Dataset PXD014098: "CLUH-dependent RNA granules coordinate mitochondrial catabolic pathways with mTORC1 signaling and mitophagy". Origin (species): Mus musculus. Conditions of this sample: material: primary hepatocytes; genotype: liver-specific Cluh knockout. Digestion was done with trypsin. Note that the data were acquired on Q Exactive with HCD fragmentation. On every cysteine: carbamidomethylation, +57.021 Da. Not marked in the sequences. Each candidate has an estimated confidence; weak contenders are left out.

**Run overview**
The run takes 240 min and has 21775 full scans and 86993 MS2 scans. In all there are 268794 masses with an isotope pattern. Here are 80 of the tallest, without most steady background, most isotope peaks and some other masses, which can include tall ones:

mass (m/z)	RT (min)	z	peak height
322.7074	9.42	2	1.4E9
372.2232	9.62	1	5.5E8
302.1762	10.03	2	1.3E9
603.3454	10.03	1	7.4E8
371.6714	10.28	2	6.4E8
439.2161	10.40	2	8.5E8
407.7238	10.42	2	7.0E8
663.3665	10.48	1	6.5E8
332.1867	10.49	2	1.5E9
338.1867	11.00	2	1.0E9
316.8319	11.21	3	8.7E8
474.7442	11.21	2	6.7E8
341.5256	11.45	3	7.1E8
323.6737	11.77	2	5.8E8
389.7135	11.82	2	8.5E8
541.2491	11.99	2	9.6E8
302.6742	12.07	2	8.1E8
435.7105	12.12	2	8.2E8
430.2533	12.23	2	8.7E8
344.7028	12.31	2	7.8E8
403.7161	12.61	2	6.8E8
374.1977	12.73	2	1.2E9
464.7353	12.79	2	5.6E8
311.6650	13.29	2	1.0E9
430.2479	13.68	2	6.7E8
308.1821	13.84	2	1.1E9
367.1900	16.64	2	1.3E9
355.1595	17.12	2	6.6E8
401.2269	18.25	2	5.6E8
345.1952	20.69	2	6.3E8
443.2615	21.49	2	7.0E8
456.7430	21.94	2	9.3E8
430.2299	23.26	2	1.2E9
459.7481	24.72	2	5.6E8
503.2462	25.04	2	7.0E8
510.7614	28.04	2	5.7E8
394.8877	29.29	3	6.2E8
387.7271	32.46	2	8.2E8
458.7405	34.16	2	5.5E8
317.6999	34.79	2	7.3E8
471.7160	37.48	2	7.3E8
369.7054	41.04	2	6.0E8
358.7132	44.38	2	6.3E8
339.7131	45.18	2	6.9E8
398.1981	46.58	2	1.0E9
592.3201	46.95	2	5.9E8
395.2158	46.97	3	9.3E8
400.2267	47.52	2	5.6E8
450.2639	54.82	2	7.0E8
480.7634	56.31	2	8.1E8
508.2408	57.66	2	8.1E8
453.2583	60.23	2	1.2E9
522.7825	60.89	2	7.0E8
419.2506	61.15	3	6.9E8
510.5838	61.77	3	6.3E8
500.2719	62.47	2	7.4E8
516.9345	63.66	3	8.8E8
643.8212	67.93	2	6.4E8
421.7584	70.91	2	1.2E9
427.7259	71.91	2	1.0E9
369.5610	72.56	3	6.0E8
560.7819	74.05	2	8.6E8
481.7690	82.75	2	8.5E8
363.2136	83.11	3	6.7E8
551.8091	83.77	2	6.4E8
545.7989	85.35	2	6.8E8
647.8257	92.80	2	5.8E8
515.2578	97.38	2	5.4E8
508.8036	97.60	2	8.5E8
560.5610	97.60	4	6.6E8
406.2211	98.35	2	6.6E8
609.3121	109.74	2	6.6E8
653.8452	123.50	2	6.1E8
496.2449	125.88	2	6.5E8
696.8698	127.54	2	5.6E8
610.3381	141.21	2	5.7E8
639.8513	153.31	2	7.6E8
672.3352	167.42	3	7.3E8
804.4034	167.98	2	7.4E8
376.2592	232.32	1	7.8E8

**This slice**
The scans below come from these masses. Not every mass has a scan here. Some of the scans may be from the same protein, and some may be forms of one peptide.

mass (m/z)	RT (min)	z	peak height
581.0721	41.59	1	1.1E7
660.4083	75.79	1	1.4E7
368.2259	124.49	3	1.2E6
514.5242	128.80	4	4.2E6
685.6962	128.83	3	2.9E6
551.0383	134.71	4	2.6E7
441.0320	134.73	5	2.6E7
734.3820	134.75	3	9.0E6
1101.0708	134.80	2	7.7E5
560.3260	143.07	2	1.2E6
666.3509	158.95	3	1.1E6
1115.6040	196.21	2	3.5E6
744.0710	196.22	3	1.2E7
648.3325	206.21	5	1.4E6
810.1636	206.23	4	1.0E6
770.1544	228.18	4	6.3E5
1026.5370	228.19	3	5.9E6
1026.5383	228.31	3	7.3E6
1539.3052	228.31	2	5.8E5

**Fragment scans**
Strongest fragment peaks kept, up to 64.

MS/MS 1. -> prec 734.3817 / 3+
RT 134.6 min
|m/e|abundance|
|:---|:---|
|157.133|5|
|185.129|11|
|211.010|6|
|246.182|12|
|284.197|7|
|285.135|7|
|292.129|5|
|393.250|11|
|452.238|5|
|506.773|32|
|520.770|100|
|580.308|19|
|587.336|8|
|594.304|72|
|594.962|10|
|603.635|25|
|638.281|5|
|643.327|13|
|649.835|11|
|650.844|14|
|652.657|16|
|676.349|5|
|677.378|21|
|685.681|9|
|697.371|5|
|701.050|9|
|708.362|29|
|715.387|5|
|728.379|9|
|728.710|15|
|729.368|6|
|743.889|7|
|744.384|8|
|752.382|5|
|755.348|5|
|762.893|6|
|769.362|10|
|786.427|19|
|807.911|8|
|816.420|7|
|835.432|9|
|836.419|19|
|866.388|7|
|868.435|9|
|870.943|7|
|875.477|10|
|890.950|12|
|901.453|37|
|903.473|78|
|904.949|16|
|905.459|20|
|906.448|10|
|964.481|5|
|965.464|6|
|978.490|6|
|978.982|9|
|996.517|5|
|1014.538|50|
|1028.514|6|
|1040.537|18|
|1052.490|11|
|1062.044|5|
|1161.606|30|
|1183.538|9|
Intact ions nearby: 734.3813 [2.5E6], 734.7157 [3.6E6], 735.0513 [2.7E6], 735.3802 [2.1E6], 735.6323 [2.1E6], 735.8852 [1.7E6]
Possible identities: {"PLRFYPEHFLDAQGHFVK": 0.99}
From: Cytochrome P450 2D26 (Cyp2d26, Q8CIM7)
Peak annotations:
246.18,y2
393.25,y3
587.34,y5
715.39,y6
786.43,y7
901.45,y8
1014.54,y9
1161.61,y10
649.84,y11^2
762.89,y13^2
677.38,b5
903.47,b7
452.24,b7^2
1040.54,b8
520.77,b8^2
594.30,b9^2
650.84,b10^2
708.36,b11^2
743.89,b12^2
807.91,b13^2
836.42,b14^2
904.95,b15^2
978.49,b16^2
996.52,y9-H2O
875.48,a7
728.38,precursor-H2O^3
728.71,precursor-NH3^3
285.14,int. HF

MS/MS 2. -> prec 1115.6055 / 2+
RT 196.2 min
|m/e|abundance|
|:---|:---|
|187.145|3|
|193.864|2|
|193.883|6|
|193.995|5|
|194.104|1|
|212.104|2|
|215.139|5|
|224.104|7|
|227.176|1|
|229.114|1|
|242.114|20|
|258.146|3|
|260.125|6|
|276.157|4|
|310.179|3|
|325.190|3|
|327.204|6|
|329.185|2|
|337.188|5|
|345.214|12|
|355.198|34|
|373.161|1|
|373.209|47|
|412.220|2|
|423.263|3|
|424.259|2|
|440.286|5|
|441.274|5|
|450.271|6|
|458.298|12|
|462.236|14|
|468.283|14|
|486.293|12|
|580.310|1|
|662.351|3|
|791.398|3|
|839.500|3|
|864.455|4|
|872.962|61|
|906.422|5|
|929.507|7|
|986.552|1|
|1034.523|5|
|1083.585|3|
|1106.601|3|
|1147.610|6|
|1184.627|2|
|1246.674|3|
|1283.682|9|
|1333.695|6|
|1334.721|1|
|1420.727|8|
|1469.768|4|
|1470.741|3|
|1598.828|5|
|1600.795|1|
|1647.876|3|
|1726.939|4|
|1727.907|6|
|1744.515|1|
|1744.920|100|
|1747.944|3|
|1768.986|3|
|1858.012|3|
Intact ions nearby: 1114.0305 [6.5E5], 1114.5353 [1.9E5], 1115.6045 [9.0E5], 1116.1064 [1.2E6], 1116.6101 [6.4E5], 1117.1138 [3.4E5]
Possible identities: {"GTTLIPNLSSVLKDETVWEK": 0.99}
From: Cytochrome P450 2D26 (Cyp2d26, Q8CIM7)
Peak annotations:
276.16,y2
462.24,y3
662.35,y5
791.40,y6
906.42,y7
1034.52,y8
1147.61,y9
1246.67,y10
1333.70,y11
1420.73,y12
1647.88,y14
1744.92,y15
872.96,y15^2
1858.01,y16
929.51,y16^2
260.13,b3
373.21,b4
486.29,b5
1768.99,b17
258.15,y2-H2O
1727.91,y15-NH3
864.46,y15-NH3^2
242.11,b3-H2O
355.20,b4-H2O
468.28,b5-H2O
345.21,a4
458.30,a5
1106.60,precursor-H2O^2
187.15,int. TL-CO
212.10,int. PN
215.14,int. TL
227.18,int. LI
325.19,int. IPN
412.22,int. PNLS

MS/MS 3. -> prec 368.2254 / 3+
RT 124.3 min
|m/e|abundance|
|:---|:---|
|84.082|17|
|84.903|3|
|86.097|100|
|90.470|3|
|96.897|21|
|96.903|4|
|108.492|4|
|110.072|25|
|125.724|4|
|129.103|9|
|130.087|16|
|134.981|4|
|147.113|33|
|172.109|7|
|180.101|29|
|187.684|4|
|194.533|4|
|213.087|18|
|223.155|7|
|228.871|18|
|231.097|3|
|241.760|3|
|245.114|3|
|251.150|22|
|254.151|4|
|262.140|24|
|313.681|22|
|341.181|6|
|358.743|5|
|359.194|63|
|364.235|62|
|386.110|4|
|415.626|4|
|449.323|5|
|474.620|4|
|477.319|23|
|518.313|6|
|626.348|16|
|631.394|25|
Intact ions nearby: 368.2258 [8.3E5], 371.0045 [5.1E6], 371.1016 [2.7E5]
Possible identities: {"LLHIPGLPDK": 0.99}
From: Cytochrome P450 2D26 (Cyp2d26, Q8CIM7)
Peak annotations:
147.11,y1
262.14,y2
359.19,y3
180.10,y3^2
626.35,y6
313.68,y6^2
364.24,b3
477.32,b4
631.39,b6
129.10,y1-H2O
130.09,y1-NH3
245.11,y2-NH3
341.18,y3-H2O
449.32,a4
213.09,int. PD
223.16,int. LH-CO
251.15,int. LH
84.08,immonium K-NH3
86.10,immonium L/I
110.07,immonium H

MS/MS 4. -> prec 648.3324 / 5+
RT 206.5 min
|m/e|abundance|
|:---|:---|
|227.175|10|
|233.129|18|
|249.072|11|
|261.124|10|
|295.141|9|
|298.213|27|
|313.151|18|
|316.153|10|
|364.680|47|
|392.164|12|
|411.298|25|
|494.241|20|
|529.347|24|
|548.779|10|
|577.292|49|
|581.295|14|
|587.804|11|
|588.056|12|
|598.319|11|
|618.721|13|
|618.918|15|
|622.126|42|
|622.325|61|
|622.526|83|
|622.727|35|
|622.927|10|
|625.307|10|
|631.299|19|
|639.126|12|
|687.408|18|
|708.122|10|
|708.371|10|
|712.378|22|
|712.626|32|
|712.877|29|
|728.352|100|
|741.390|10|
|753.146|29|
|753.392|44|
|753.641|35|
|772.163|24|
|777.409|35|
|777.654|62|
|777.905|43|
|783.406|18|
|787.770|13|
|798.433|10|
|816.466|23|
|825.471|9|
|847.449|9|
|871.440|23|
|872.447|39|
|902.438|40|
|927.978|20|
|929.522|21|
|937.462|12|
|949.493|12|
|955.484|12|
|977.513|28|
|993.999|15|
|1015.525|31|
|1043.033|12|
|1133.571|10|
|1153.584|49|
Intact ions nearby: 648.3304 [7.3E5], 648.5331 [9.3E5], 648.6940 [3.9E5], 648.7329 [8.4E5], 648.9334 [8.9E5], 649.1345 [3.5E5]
Possible identities: {"MPYTNAVIHEVQRFADIVPTNLPHMTSR": 0.90}
From: Cytochrome P450 2D26 (Cyp2d26, Q8CIM7)
Peak annotations:
494.24,y4
631.30,y5
316.15,y5^2
728.35,y6
364.68,y6^2
955.48,y8
1153.58,y10
577.29,y10^2
927.98,y16^2
783.41,y20^3
949.49,y25^3
622.13,y27^5
392.16,b3
1043.03,b18^2
937.46,y8-H2O
872.45,b8-H2O
1133.57,b20-NH3^2
295.14,int. PTN-H2O
313.15,int. PTN
622.33,y27^5 isotope
622.53,y27^5 2nd isotope
622.73,y27^5 3rd isotope

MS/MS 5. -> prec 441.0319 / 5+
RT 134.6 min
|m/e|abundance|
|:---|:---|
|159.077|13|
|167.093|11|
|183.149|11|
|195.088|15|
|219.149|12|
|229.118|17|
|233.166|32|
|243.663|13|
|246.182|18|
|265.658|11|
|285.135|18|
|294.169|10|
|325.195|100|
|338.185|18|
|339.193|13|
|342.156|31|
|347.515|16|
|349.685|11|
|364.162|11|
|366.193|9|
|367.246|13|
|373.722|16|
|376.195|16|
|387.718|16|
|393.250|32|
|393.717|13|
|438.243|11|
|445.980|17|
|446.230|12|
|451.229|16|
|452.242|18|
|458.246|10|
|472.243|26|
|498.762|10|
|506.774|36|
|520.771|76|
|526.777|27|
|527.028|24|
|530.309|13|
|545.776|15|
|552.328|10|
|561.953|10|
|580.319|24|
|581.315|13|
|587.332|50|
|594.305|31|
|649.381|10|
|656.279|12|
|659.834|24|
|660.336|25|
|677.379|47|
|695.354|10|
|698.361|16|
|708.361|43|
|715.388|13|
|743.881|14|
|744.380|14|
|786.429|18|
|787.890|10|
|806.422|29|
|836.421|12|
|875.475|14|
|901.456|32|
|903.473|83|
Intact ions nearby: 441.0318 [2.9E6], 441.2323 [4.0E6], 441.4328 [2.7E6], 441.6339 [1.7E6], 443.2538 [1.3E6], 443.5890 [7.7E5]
The same neutral mass as scan 1, in a different charge state and at about the same time. Recurring here: scan 1's b12^2, b14^2, y2, y3, y5, y6, y7 and y8.
Possible identities: {"PLRFYPEHFLDAQGHFVK": 0.99}
From: Cytochrome P450 2D26 (Cyp2d26, Q8CIM7)
Peak annotations:
246.18,y2
393.25,y3
530.31,y4
265.66,y4^2
587.33,y5
294.17,y5^2
715.39,y6
786.43,y7
393.72,y7^2
901.46,y8
451.23,y8^2
367.25,b3
677.38,b5
339.19,b5^2
387.72,b6^2
903.47,b7
452.24,b7^2
520.77,b8^2
347.52,b8^3
594.31,b9^2
708.36,b11^2
743.88,b12^2
836.42,b14^2
698.36,y6-NH3
349.69,y6-NH3^2
183.15,a2
649.38,a5
875.48,a7
167.09,int. GH-CO
195.09,int. GH
229.12,int. LD
285.14,int. HF
342.16,int. GHF
364.16,int. PEH
744.38,b12^2 isotope

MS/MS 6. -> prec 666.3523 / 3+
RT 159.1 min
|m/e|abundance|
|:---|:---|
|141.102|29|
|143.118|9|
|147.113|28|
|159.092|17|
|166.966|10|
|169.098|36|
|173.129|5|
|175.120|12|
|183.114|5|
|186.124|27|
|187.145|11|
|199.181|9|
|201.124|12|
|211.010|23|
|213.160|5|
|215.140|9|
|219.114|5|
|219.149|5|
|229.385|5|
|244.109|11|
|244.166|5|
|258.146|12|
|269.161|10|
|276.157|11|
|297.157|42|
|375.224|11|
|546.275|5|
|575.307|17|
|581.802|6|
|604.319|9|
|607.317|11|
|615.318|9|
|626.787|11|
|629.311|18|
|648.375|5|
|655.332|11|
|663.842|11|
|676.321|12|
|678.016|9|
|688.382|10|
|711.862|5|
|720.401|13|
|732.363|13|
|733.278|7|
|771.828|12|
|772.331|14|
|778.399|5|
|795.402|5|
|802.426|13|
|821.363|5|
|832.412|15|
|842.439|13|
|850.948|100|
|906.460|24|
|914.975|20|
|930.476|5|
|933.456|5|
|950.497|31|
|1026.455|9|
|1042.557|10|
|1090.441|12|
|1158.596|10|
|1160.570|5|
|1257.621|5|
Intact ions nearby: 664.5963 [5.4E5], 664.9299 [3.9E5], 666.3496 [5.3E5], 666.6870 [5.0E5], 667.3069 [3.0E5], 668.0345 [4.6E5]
Possible identities: {"PAQPPRDLTDAFLAEVEK": 0.99}
From: Cytochrome P450 2D26 (Cyp2d26, Q8CIM7)
Peak annotations:
147.11,y1
276.16,y2
375.22,y3
575.31,y5
688.38,y6
802.43,y14^2
850.95,y15^2
914.98,y16^2
950.50,y17^2
169.10,b2
297.16,b3
546.28,b10^2
581.80,b11^2
655.33,b12^2
711.86,b13^2
258.15,y2-H2O
842.44,y15-NH3^2
906.46,y16-NH3^2
141.10,a2
269.16,a3
187.15,int. LT-CO
215.14,int. LT
219.11,int. AF

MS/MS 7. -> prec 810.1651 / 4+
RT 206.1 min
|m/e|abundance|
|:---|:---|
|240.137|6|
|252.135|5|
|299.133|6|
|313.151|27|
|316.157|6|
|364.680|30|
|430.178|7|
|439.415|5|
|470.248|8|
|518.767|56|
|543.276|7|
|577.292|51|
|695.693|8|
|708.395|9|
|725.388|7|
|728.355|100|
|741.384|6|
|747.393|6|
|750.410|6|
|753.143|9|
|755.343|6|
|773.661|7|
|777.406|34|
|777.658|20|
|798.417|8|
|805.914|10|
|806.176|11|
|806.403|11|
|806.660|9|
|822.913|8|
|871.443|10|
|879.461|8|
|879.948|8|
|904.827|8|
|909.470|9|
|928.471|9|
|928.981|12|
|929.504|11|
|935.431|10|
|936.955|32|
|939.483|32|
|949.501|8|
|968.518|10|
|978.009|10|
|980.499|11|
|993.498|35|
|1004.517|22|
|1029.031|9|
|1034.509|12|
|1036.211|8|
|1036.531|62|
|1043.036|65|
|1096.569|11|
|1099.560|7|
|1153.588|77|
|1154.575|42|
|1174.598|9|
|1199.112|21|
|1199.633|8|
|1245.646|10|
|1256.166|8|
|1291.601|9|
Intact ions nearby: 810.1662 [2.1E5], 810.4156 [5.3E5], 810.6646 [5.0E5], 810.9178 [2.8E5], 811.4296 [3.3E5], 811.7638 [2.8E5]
Same neutral mass as scan 4, at another charge and at about the same time. Shared peaks include scan 4's b18^2, y5^2, y6, y6^2, y10, y10^2 and y25^3.
Possible identities: {"MPYTNAVIHEVQRFADIVPTNLPHMTSR": 0.90}
From: Cytochrome P450 2D26 (Cyp2d26, Q8CIM7)
Peak annotations:
316.16,y5^2
728.36,y6
364.68,y6^2
1153.59,y10
577.29,y10^2
1174.60,y20^2
949.50,y25^3
753.14,y26^4
1036.21,y27^3
777.41,y27^4
879.46,b15^2
936.96,b16^2
993.50,b17^2
1043.04,b18^2
695.69,b18^3
1199.11,b21^2
1034.51,b18-NH3^2
805.91,precursor-NH3^4
313.15,int. PTN
777.66,y27^4 isotope

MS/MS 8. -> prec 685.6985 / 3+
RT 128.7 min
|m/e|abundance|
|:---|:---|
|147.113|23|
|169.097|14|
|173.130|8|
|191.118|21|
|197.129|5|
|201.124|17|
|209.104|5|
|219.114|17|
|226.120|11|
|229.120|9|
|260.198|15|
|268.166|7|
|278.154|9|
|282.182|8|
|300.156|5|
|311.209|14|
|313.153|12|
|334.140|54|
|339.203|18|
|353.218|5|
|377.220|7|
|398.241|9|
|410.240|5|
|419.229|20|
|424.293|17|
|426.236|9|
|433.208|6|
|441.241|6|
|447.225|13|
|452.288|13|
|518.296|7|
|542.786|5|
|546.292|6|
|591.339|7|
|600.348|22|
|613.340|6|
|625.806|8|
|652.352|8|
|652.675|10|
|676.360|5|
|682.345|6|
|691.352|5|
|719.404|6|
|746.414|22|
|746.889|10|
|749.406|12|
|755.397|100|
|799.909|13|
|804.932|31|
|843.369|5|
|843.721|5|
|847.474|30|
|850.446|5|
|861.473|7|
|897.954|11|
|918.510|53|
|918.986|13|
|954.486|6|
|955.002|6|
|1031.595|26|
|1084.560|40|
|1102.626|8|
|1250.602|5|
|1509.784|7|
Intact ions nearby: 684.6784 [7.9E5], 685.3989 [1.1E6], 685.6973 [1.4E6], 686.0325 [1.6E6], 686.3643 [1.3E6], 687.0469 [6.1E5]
Possible identities: {"FADIVPTNLPHMTSRDIK": 0.99}
From: Cytochrome P450 2D26 (Cyp2d26, Q8CIM7)
Peak annotations:
147.11,y1
260.20,y2
719.40,y6
850.45,y7
1084.56,y9
542.79,y9^2
1509.78,y13
755.40,y13^2
804.93,y14^2
861.47,y15^2
918.99,y16^2
219.11,b2
334.14,b3
447.23,b4
546.29,b5
600.35,y5-H2O
746.89,y13-NH3^2
191.12,a2
419.23,a4
518.30,a5
197.13,int. VP
201.12,int. DI-CO
229.12,int. DI
300.16,int. ADI
313.15,int. PTN
426.24,int. PTNL
Likely also present: LGPALATGNVVVMK, 2+, precursor 685.40. Ions: b3 268.17, y2 278.15, b4 339.20, y3 377.22, b5 452.29, y8 847.47, y9 918.51, y10 1031.60, y11 1102.63

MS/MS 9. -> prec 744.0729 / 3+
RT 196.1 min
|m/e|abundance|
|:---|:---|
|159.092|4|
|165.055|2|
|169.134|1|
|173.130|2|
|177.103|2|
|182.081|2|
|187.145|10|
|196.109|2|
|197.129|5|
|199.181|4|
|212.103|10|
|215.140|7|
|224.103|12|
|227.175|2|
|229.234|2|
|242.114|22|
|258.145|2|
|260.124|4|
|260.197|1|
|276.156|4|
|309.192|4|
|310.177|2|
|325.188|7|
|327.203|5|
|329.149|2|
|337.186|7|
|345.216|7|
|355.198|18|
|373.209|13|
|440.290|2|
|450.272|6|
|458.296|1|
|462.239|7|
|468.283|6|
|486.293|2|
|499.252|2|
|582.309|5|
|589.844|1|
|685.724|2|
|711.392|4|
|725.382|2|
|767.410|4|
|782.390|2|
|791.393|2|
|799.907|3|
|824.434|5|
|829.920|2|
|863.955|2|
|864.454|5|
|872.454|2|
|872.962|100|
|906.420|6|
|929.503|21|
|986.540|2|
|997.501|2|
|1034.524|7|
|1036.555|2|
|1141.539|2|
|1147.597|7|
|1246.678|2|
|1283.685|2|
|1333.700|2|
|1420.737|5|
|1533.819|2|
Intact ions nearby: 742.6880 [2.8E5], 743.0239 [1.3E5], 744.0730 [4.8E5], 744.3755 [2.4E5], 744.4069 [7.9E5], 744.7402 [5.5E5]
Same neutral mass as scan 2, in a different charge state and at about the same time. Shared peaks include scan 2's y7, y8, y9, y10, y11, y12, y15^2 and y16^2.
Possible identities: {"GTTLIPNLSSVLKDETVWEK": 0.99}
From: Cytochrome P450 2D26 (Cyp2d26, Q8CIM7)
Peak annotations:
276.16,y2
462.24,y3
791.39,y6
906.42,y7
1034.52,y8
1147.60,y9
1246.68,y10
1333.70,y11
1420.74,y12
1533.82,y13
767.41,y13^2
824.43,y14^2
872.96,y15^2
929.50,y16^2
260.12,b3
373.21,b4
486.29,b5
258.15,y2-H2O
863.96,y15-H2O^2
864.45,y15-NH3^2
242.11,b3-H2O
355.20,b4-H2O
468.28,b5-H2O
345.22,a4
458.30,a5
187.15,int. TL-CO
197.13,int. TL-H2O
199.18,int. LI-CO
212.10,int. PN
215.14,int. TL
227.18,int. LI
325.19,int. IPN
499.25,int. PNLSS
159.09,immonium W

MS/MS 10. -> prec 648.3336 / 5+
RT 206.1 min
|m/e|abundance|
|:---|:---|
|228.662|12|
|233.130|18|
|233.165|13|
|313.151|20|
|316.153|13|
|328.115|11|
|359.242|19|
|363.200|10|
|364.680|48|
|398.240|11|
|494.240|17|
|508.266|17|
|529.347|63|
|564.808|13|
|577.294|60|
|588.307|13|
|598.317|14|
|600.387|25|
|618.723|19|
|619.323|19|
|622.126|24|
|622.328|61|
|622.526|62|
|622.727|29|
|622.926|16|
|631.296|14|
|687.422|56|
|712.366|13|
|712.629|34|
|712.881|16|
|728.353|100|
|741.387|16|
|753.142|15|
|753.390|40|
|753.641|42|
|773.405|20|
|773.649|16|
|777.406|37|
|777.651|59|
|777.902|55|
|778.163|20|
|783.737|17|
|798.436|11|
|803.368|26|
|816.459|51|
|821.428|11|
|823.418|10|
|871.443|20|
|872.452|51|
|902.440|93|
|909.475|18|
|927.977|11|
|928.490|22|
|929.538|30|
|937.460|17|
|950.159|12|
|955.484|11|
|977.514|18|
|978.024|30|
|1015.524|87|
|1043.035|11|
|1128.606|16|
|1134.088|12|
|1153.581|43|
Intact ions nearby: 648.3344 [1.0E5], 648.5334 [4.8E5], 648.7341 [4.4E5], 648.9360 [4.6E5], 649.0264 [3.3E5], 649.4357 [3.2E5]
Same neutral mass as scan 7, in a different charge state and at about the same time. Shared peaks include scan 7's b18^2, y5^2, y6, y6^2, y10 and y10^2.
Possible identities: {"MPYTNAVIHEVQRFADIVPTNLPHMTSR": 0.90}
From: Cytochrome P450 2D26 (Cyp2d26, Q8CIM7)
Peak annotations:
363.20,y3
494.24,y4
631.30,y5
316.15,y5^2
728.35,y6
364.68,y6^2
955.48,y8
1153.58,y10
577.29,y10^2
622.13,y27^5
1043.04,b18^2
313.15,int. PTN
398.24,int. NAVI
622.33,y27^5 isotope
622.53,y27^5 2nd isotope
622.73,y27^5 3rd isotope

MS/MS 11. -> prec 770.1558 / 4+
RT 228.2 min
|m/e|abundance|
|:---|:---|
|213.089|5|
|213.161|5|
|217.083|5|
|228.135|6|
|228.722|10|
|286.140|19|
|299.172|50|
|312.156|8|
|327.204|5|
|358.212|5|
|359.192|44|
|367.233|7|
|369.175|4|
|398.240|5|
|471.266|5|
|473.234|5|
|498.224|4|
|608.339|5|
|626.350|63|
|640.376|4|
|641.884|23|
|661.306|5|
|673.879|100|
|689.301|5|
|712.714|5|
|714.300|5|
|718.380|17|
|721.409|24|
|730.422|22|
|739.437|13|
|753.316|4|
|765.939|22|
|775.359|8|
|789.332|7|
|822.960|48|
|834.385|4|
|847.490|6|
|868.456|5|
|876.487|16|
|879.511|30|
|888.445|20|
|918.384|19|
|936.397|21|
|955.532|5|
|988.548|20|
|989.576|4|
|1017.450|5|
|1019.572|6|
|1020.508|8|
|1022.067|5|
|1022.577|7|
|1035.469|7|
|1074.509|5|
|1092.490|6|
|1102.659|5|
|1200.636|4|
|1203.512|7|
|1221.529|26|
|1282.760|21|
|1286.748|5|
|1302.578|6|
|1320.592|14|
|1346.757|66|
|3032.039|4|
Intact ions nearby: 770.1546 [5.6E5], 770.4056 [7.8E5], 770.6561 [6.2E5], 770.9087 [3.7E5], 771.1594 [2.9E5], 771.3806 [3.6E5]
Possible identities: {"ESLGEDTGFVGEVLNAIPM[+15.9949]LLHIPGLPDK": 0.99}
From: Cytochrome P450 2D26 (Cyp2d26, Q8CIM7)
Peak annotations:
359.19,y3
626.35,y6
739.44,y7
876.49,y8
989.58,y9
1102.66,y10
1346.76,y12
673.88,y12^2
730.42,y13^2
765.94,y14^2
822.96,y15^2
879.51,y16^2
1022.07,y19^2
217.08,b2
789.33,b8
936.40,b9
1035.47,b10
1092.49,b11
1221.53,b12
1320.59,b13
608.34,y6-H2O
1282.76,y12-CH4SO
641.88,y12-CH4SO^2
721.41,y13-H2O^2
312.16,b3-H2O
369.18,b4-H2O
498.22,b5-H2O
714.30,b7-H2O
918.38,b9-H2O
1017.45,b10-H2O
1203.51,b12-H2O
1302.58,b13-H2O
213.09,int. PD
213.16,int. VL
228.14,int. LN
286.14,int. VGE
299.17,int. LNA
327.20,int. VLN
398.24,int. VLNA
471.27,int. IPM[+15.9949]L
1022.58,y19^2 isotope

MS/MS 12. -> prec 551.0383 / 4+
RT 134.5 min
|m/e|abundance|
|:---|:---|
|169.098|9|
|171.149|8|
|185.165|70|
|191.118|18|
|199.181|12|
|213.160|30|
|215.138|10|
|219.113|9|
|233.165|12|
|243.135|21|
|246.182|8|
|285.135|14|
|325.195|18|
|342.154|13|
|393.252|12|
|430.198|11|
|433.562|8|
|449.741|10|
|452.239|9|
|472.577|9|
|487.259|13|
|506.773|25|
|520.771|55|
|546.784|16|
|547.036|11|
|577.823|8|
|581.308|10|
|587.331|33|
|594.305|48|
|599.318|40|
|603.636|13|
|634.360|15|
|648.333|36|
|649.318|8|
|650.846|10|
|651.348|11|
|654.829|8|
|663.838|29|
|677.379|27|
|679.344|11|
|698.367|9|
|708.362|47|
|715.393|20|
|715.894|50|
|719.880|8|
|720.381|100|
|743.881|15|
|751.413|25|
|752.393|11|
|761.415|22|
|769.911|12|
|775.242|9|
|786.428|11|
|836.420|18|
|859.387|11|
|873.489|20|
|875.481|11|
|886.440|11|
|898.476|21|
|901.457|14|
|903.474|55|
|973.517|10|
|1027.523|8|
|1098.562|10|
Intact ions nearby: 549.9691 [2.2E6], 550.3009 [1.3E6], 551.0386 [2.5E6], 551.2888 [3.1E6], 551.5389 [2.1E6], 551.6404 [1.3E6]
Same neutral mass as scan 1, at another charge and at about the same time. Recurring here: scan 1's b12^2, b14^2, y2, y3, y5, y6, y7 and y8.
Possible identities: {"PLRFYPEHFLDAQGHFVK": 0.99}
From: Cytochrome P450 2D26 (Cyp2d26, Q8CIM7)
Peak annotations:
246.18,y2
393.25,y3
587.33,y5
715.39,y6
786.43,y7
901.46,y8
581.31,y10^2
433.56,y11^3
677.38,b5
903.47,b7
452.24,b7^2
520.77,b8^2
594.31,b9^2
650.85,b10^2
708.36,b11^2
472.58,b11^3
743.88,b12^2
836.42,b14^2
603.64,b15^3
698.37,y6-NH3
886.44,b7-NH3
875.48,a7
546.78,precursor-NH3^4
547.04,precursor-NH3^4 isotope
651.35,b10^2 isotope

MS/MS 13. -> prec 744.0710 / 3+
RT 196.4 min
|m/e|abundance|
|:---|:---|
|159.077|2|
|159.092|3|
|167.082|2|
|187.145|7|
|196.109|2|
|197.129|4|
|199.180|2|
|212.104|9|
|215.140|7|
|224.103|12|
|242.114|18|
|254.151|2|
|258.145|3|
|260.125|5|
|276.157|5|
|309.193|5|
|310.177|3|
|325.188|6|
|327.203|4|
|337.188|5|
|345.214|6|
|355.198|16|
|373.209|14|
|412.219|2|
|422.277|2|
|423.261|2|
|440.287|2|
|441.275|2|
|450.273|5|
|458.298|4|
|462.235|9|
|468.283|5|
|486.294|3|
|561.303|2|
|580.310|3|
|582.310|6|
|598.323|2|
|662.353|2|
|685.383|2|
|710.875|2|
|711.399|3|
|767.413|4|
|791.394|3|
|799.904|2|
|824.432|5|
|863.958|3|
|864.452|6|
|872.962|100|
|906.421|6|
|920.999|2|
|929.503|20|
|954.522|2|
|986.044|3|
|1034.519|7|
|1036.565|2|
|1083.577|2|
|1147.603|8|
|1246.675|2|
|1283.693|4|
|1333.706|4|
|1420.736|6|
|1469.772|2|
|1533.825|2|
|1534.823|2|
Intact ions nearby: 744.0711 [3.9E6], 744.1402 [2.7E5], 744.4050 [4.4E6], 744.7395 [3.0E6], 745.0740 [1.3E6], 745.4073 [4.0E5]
The same neutral mass as scan 2, in a different charge state and at about the same time. The peaks in common include scan 2's y7, y8, y9, y10, y11, y12, y15^2 and y16^2.
Possible identities: {"GTTLIPNLSSVLKDETVWEK": 0.99}
From: Cytochrome P450 2D26 (Cyp2d26, Q8CIM7)
Peak annotations:
276.16,y2
462.24,y3
561.30,y4
662.35,y5
791.39,y6
906.42,y7
1034.52,y8
1147.60,y9
1246.68,y10
1333.71,y11
1420.74,y12
710.88,y12^2
1533.83,y13
767.41,y13^2
824.43,y14^2
872.96,y15^2
929.50,y16^2
986.04,y17^2
1036.57,y18^2
159.08,b2
260.13,b3
373.21,b4
486.29,b5
258.15,y2-H2O
863.96,y15-H2O^2
864.45,y15-NH3^2
921.00,y16-NH3^2
242.11,b3-H2O
355.20,b4-H2O
468.28,b5-H2O
711.40,b14-H2O^2
345.21,a4
458.30,a5
187.15,int. TL-CO
197.13,int. TL-H2O
212.10,int. PN
215.14,int. TL
325.19,int. IPN
412.22,int. PNLS
598.32,int. PNLSSV
159.09,immonium W
1534.82,y13 isotope

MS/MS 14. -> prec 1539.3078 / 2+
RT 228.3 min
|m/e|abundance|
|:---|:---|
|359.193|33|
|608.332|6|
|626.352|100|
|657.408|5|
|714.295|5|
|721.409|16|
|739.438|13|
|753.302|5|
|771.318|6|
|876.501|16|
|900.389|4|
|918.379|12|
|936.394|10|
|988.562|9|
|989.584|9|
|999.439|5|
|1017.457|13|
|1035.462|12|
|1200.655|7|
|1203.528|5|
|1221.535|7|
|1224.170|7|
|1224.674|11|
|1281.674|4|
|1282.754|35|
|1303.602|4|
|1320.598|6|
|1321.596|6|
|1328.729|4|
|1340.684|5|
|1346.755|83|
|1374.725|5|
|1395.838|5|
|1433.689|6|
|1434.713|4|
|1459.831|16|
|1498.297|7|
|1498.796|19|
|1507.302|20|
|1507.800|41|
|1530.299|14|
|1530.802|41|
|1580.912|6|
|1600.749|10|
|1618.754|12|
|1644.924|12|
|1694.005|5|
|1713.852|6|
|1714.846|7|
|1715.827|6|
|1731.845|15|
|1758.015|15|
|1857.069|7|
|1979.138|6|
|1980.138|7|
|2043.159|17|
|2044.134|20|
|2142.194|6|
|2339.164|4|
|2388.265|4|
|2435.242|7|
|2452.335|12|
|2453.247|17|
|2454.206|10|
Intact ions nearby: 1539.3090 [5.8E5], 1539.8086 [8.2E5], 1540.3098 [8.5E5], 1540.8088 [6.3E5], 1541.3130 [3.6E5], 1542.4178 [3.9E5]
Same neutral mass as scan 11, at another charge and at about the same time. Recurring here: scan 11's b12, b13, y3, y6, y7, y8, y9 and y12.
Possible identities: {"ESLGEDTGFVGEVLNAIPM[+15.9949]LLHIPGLPDK": 0.90}
From: Cytochrome P450 2D26 (Cyp2d26, Q8CIM7)
Peak annotations:
359.19,y3
626.35,y6
739.44,y7
876.50,y8
989.58,y9
1346.76,y12
1459.83,y13
1644.92,y15
1758.02,y16
1857.07,y17
2043.16,y19
2142.19,y20
1224.17,y23^2
1281.67,y24^2
1374.73,y26^2
936.39,b9
1035.46,b10
1221.54,b12
1320.60,b13
1433.69,b14
1618.75,b16
1731.85,b17
2339.16,b22
608.33,y6-H2O
1282.75,y12-CH4SO
1328.73,y12-H2O
1395.84,y13-CH4SO
1580.91,y15-CH4SO
1694.01,y16-CH4SO
1979.14,y19-CH4SO
714.30,b7-H2O
771.32,b8-H2O
918.38,b9-H2O
1017.46,b10-H2O
1203.53,b12-H2O
1600.75,b16-H2O
1713.85,b17-H2O
1714.85,b17-NH3
2388.27,b23-CH4SO
2435.24,b23-NH3
1507.30,precursor-CH4SO^2
1530.30,precursor-H2O^2
1530.80,precursor-NH3^2
721.41,int. PM[+15.9949]LLHI
1224.67,y23^2 isotope
1321.60,b13 isotope
1507.80,precursor-CH4SO^2 isotope
1980.14,y19-CH4SO isotope

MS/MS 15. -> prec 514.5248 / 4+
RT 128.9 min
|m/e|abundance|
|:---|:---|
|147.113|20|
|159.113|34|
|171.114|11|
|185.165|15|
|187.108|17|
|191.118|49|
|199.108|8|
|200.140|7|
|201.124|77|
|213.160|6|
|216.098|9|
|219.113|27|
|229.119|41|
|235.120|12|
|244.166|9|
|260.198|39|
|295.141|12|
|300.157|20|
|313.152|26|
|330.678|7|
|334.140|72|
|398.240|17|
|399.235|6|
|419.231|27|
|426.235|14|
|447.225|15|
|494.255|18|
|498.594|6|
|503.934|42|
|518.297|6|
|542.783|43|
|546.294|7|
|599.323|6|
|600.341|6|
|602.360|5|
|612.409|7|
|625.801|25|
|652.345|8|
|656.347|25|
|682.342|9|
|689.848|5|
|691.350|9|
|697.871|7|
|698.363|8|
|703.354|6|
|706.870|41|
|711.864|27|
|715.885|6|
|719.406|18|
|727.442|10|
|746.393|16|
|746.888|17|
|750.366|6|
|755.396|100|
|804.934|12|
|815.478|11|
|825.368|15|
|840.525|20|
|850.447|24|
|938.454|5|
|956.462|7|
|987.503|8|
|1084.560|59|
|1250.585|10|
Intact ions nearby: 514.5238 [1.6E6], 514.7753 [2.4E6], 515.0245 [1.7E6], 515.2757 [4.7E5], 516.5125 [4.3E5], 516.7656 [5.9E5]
The same neutral mass as scan 8, in a different charge state and at about the same time. The peaks in common include that scan's y1, y2, y6, y7, y9, y9^2, y13^2 and y14^2.
Possible identities: {"FADIVPTNLPHMTSRDIK": 0.99}
From: Cytochrome P450 2D26 (Cyp2d26, Q8CIM7)
Peak annotations:
147.11,y1
260.20,y2
719.41,y6
850.45,y7
987.50,y8
494.26,y8^2
1084.56,y9
542.78,y9^2
599.32,y10^2
656.35,y11^2
706.87,y12^2
755.40,y13^2
503.93,y13^3
804.93,y14^2
219.11,b2
334.14,b3
447.23,b4
546.29,b5
697.87,y12-H2O^2
698.36,y12-NH3^2
746.39,y13-H2O^2
746.89,y13-NH3^2
191.12,a2
419.23,a4
518.30,a5
171.11,int. PT-CO
185.17,int. IV-CO
199.11,int. PT
201.12,int. DI-CO
213.16,int. IV
216.10,int. TN
229.12,int. DI
235.12,int. PH
295.14,int. PTN-H2O
300.16,int. ADI
313.15,int. PTN
426.24,int. PTNL

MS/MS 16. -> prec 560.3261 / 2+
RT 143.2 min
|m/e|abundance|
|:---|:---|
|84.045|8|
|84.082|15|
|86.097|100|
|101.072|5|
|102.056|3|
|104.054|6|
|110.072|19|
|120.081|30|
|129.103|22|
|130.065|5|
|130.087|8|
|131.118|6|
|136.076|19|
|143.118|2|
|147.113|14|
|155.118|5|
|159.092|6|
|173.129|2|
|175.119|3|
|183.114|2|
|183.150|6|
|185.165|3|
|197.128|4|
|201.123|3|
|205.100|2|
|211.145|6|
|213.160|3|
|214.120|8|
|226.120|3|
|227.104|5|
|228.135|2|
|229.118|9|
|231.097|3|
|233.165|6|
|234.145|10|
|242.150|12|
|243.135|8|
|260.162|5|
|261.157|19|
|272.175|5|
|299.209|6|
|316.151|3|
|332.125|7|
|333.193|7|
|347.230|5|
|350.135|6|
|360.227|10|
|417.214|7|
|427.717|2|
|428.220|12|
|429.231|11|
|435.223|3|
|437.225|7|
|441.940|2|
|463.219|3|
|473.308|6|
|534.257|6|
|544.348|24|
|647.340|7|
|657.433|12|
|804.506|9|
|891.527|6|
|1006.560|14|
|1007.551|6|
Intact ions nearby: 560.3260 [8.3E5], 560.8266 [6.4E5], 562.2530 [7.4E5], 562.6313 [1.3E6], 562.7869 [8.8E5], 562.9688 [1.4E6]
Possible identities: {"LN[+0.9840]SFIALVNK": 0.99}
From: Cytochrome P450 2D26 (Cyp2d26, Q8CIM7)
Peak annotations:
147.11,y1
261.16,y2
360.23,y3
473.31,y4
544.35,y5
657.43,y6
804.51,y7
891.53,y8
1006.56,y9
229.12,b2
316.15,b3
463.22,b4
647.34,b6
129.10,y1-H2O
130.09,y1-NH3
201.12,a2
435.22,a4
185.17,int. LV-CO
213.16,int. LV
214.12,int. VN
332.13,int. N[+0.9840]SF-H2O
350.14,int. N[+0.9840]SF
84.08,immonium K-NH3
86.10,immonium L/I
120.08,immonium F

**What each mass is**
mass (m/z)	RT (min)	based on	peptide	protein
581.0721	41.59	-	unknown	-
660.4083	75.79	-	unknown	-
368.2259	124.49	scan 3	LLHIPGLPDK	Cyp2d26
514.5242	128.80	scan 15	FADIVPTNLPHMTSRDIK	Cyp2d26
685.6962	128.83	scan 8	FADIVPTNLPHMTSRDIK	Cyp2d26
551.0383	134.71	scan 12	PLRFYPEHFLDAQGHFVK	Cyp2d26
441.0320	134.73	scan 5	PLRFYPEHFLDAQGHFVK	Cyp2d26
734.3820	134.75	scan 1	PLRFYPEHFLDAQGHFVK	Cyp2d26
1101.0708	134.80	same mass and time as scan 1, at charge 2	PLRFYPEHFLDAQGHFVK	Cyp2d26
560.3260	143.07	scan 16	LN[+0.9840]SFIALVNK	Cyp2d26
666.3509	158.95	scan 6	PAQPPRDLTDAFLAEVEK	Cyp2d26
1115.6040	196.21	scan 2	GTTLIPNLSSVLKDETVWEK	Cyp2d26
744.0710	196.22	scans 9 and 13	GTTLIPNLSSVLKDETVWEK	Cyp2d26
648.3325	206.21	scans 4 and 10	MPYTNAVIHEVQRFADIVPTNLPHMTSR	Cyp2d26
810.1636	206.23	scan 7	MPYTNAVIHEVQRFADIVPTNLPHMTSR	Cyp2d26
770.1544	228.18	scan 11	ESLGEDTGFVGEVLNAIPM[+15.9949]LLHIPGLPDK	Cyp2d26
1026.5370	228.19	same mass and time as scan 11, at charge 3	ESLGEDTGFVGEVLNAIPM[+15.9949]LLHIPGLPDK	Cyp2d26
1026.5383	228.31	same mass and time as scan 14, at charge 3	ESLGEDTGFVGEVLNAIPM[+15.9949]LLHIPGLPDK	Cyp2d26
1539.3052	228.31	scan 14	ESLGEDTGFVGEVLNAIPM[+15.9949]LLHIPGLPDK	Cyp2d26

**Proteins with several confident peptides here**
- Scans 1, 2, 3, 4, 5, 6, 7, 8, 9, 10, 11, 12, 13, 14, 15 and 16: 8 peptides of Cytochrome P450 2D26 (Cyp2d26, Q8CIM7). These scans cover residues 214-242, 247-256, 267-284, 356-386 and 395-432 of its 500 residues.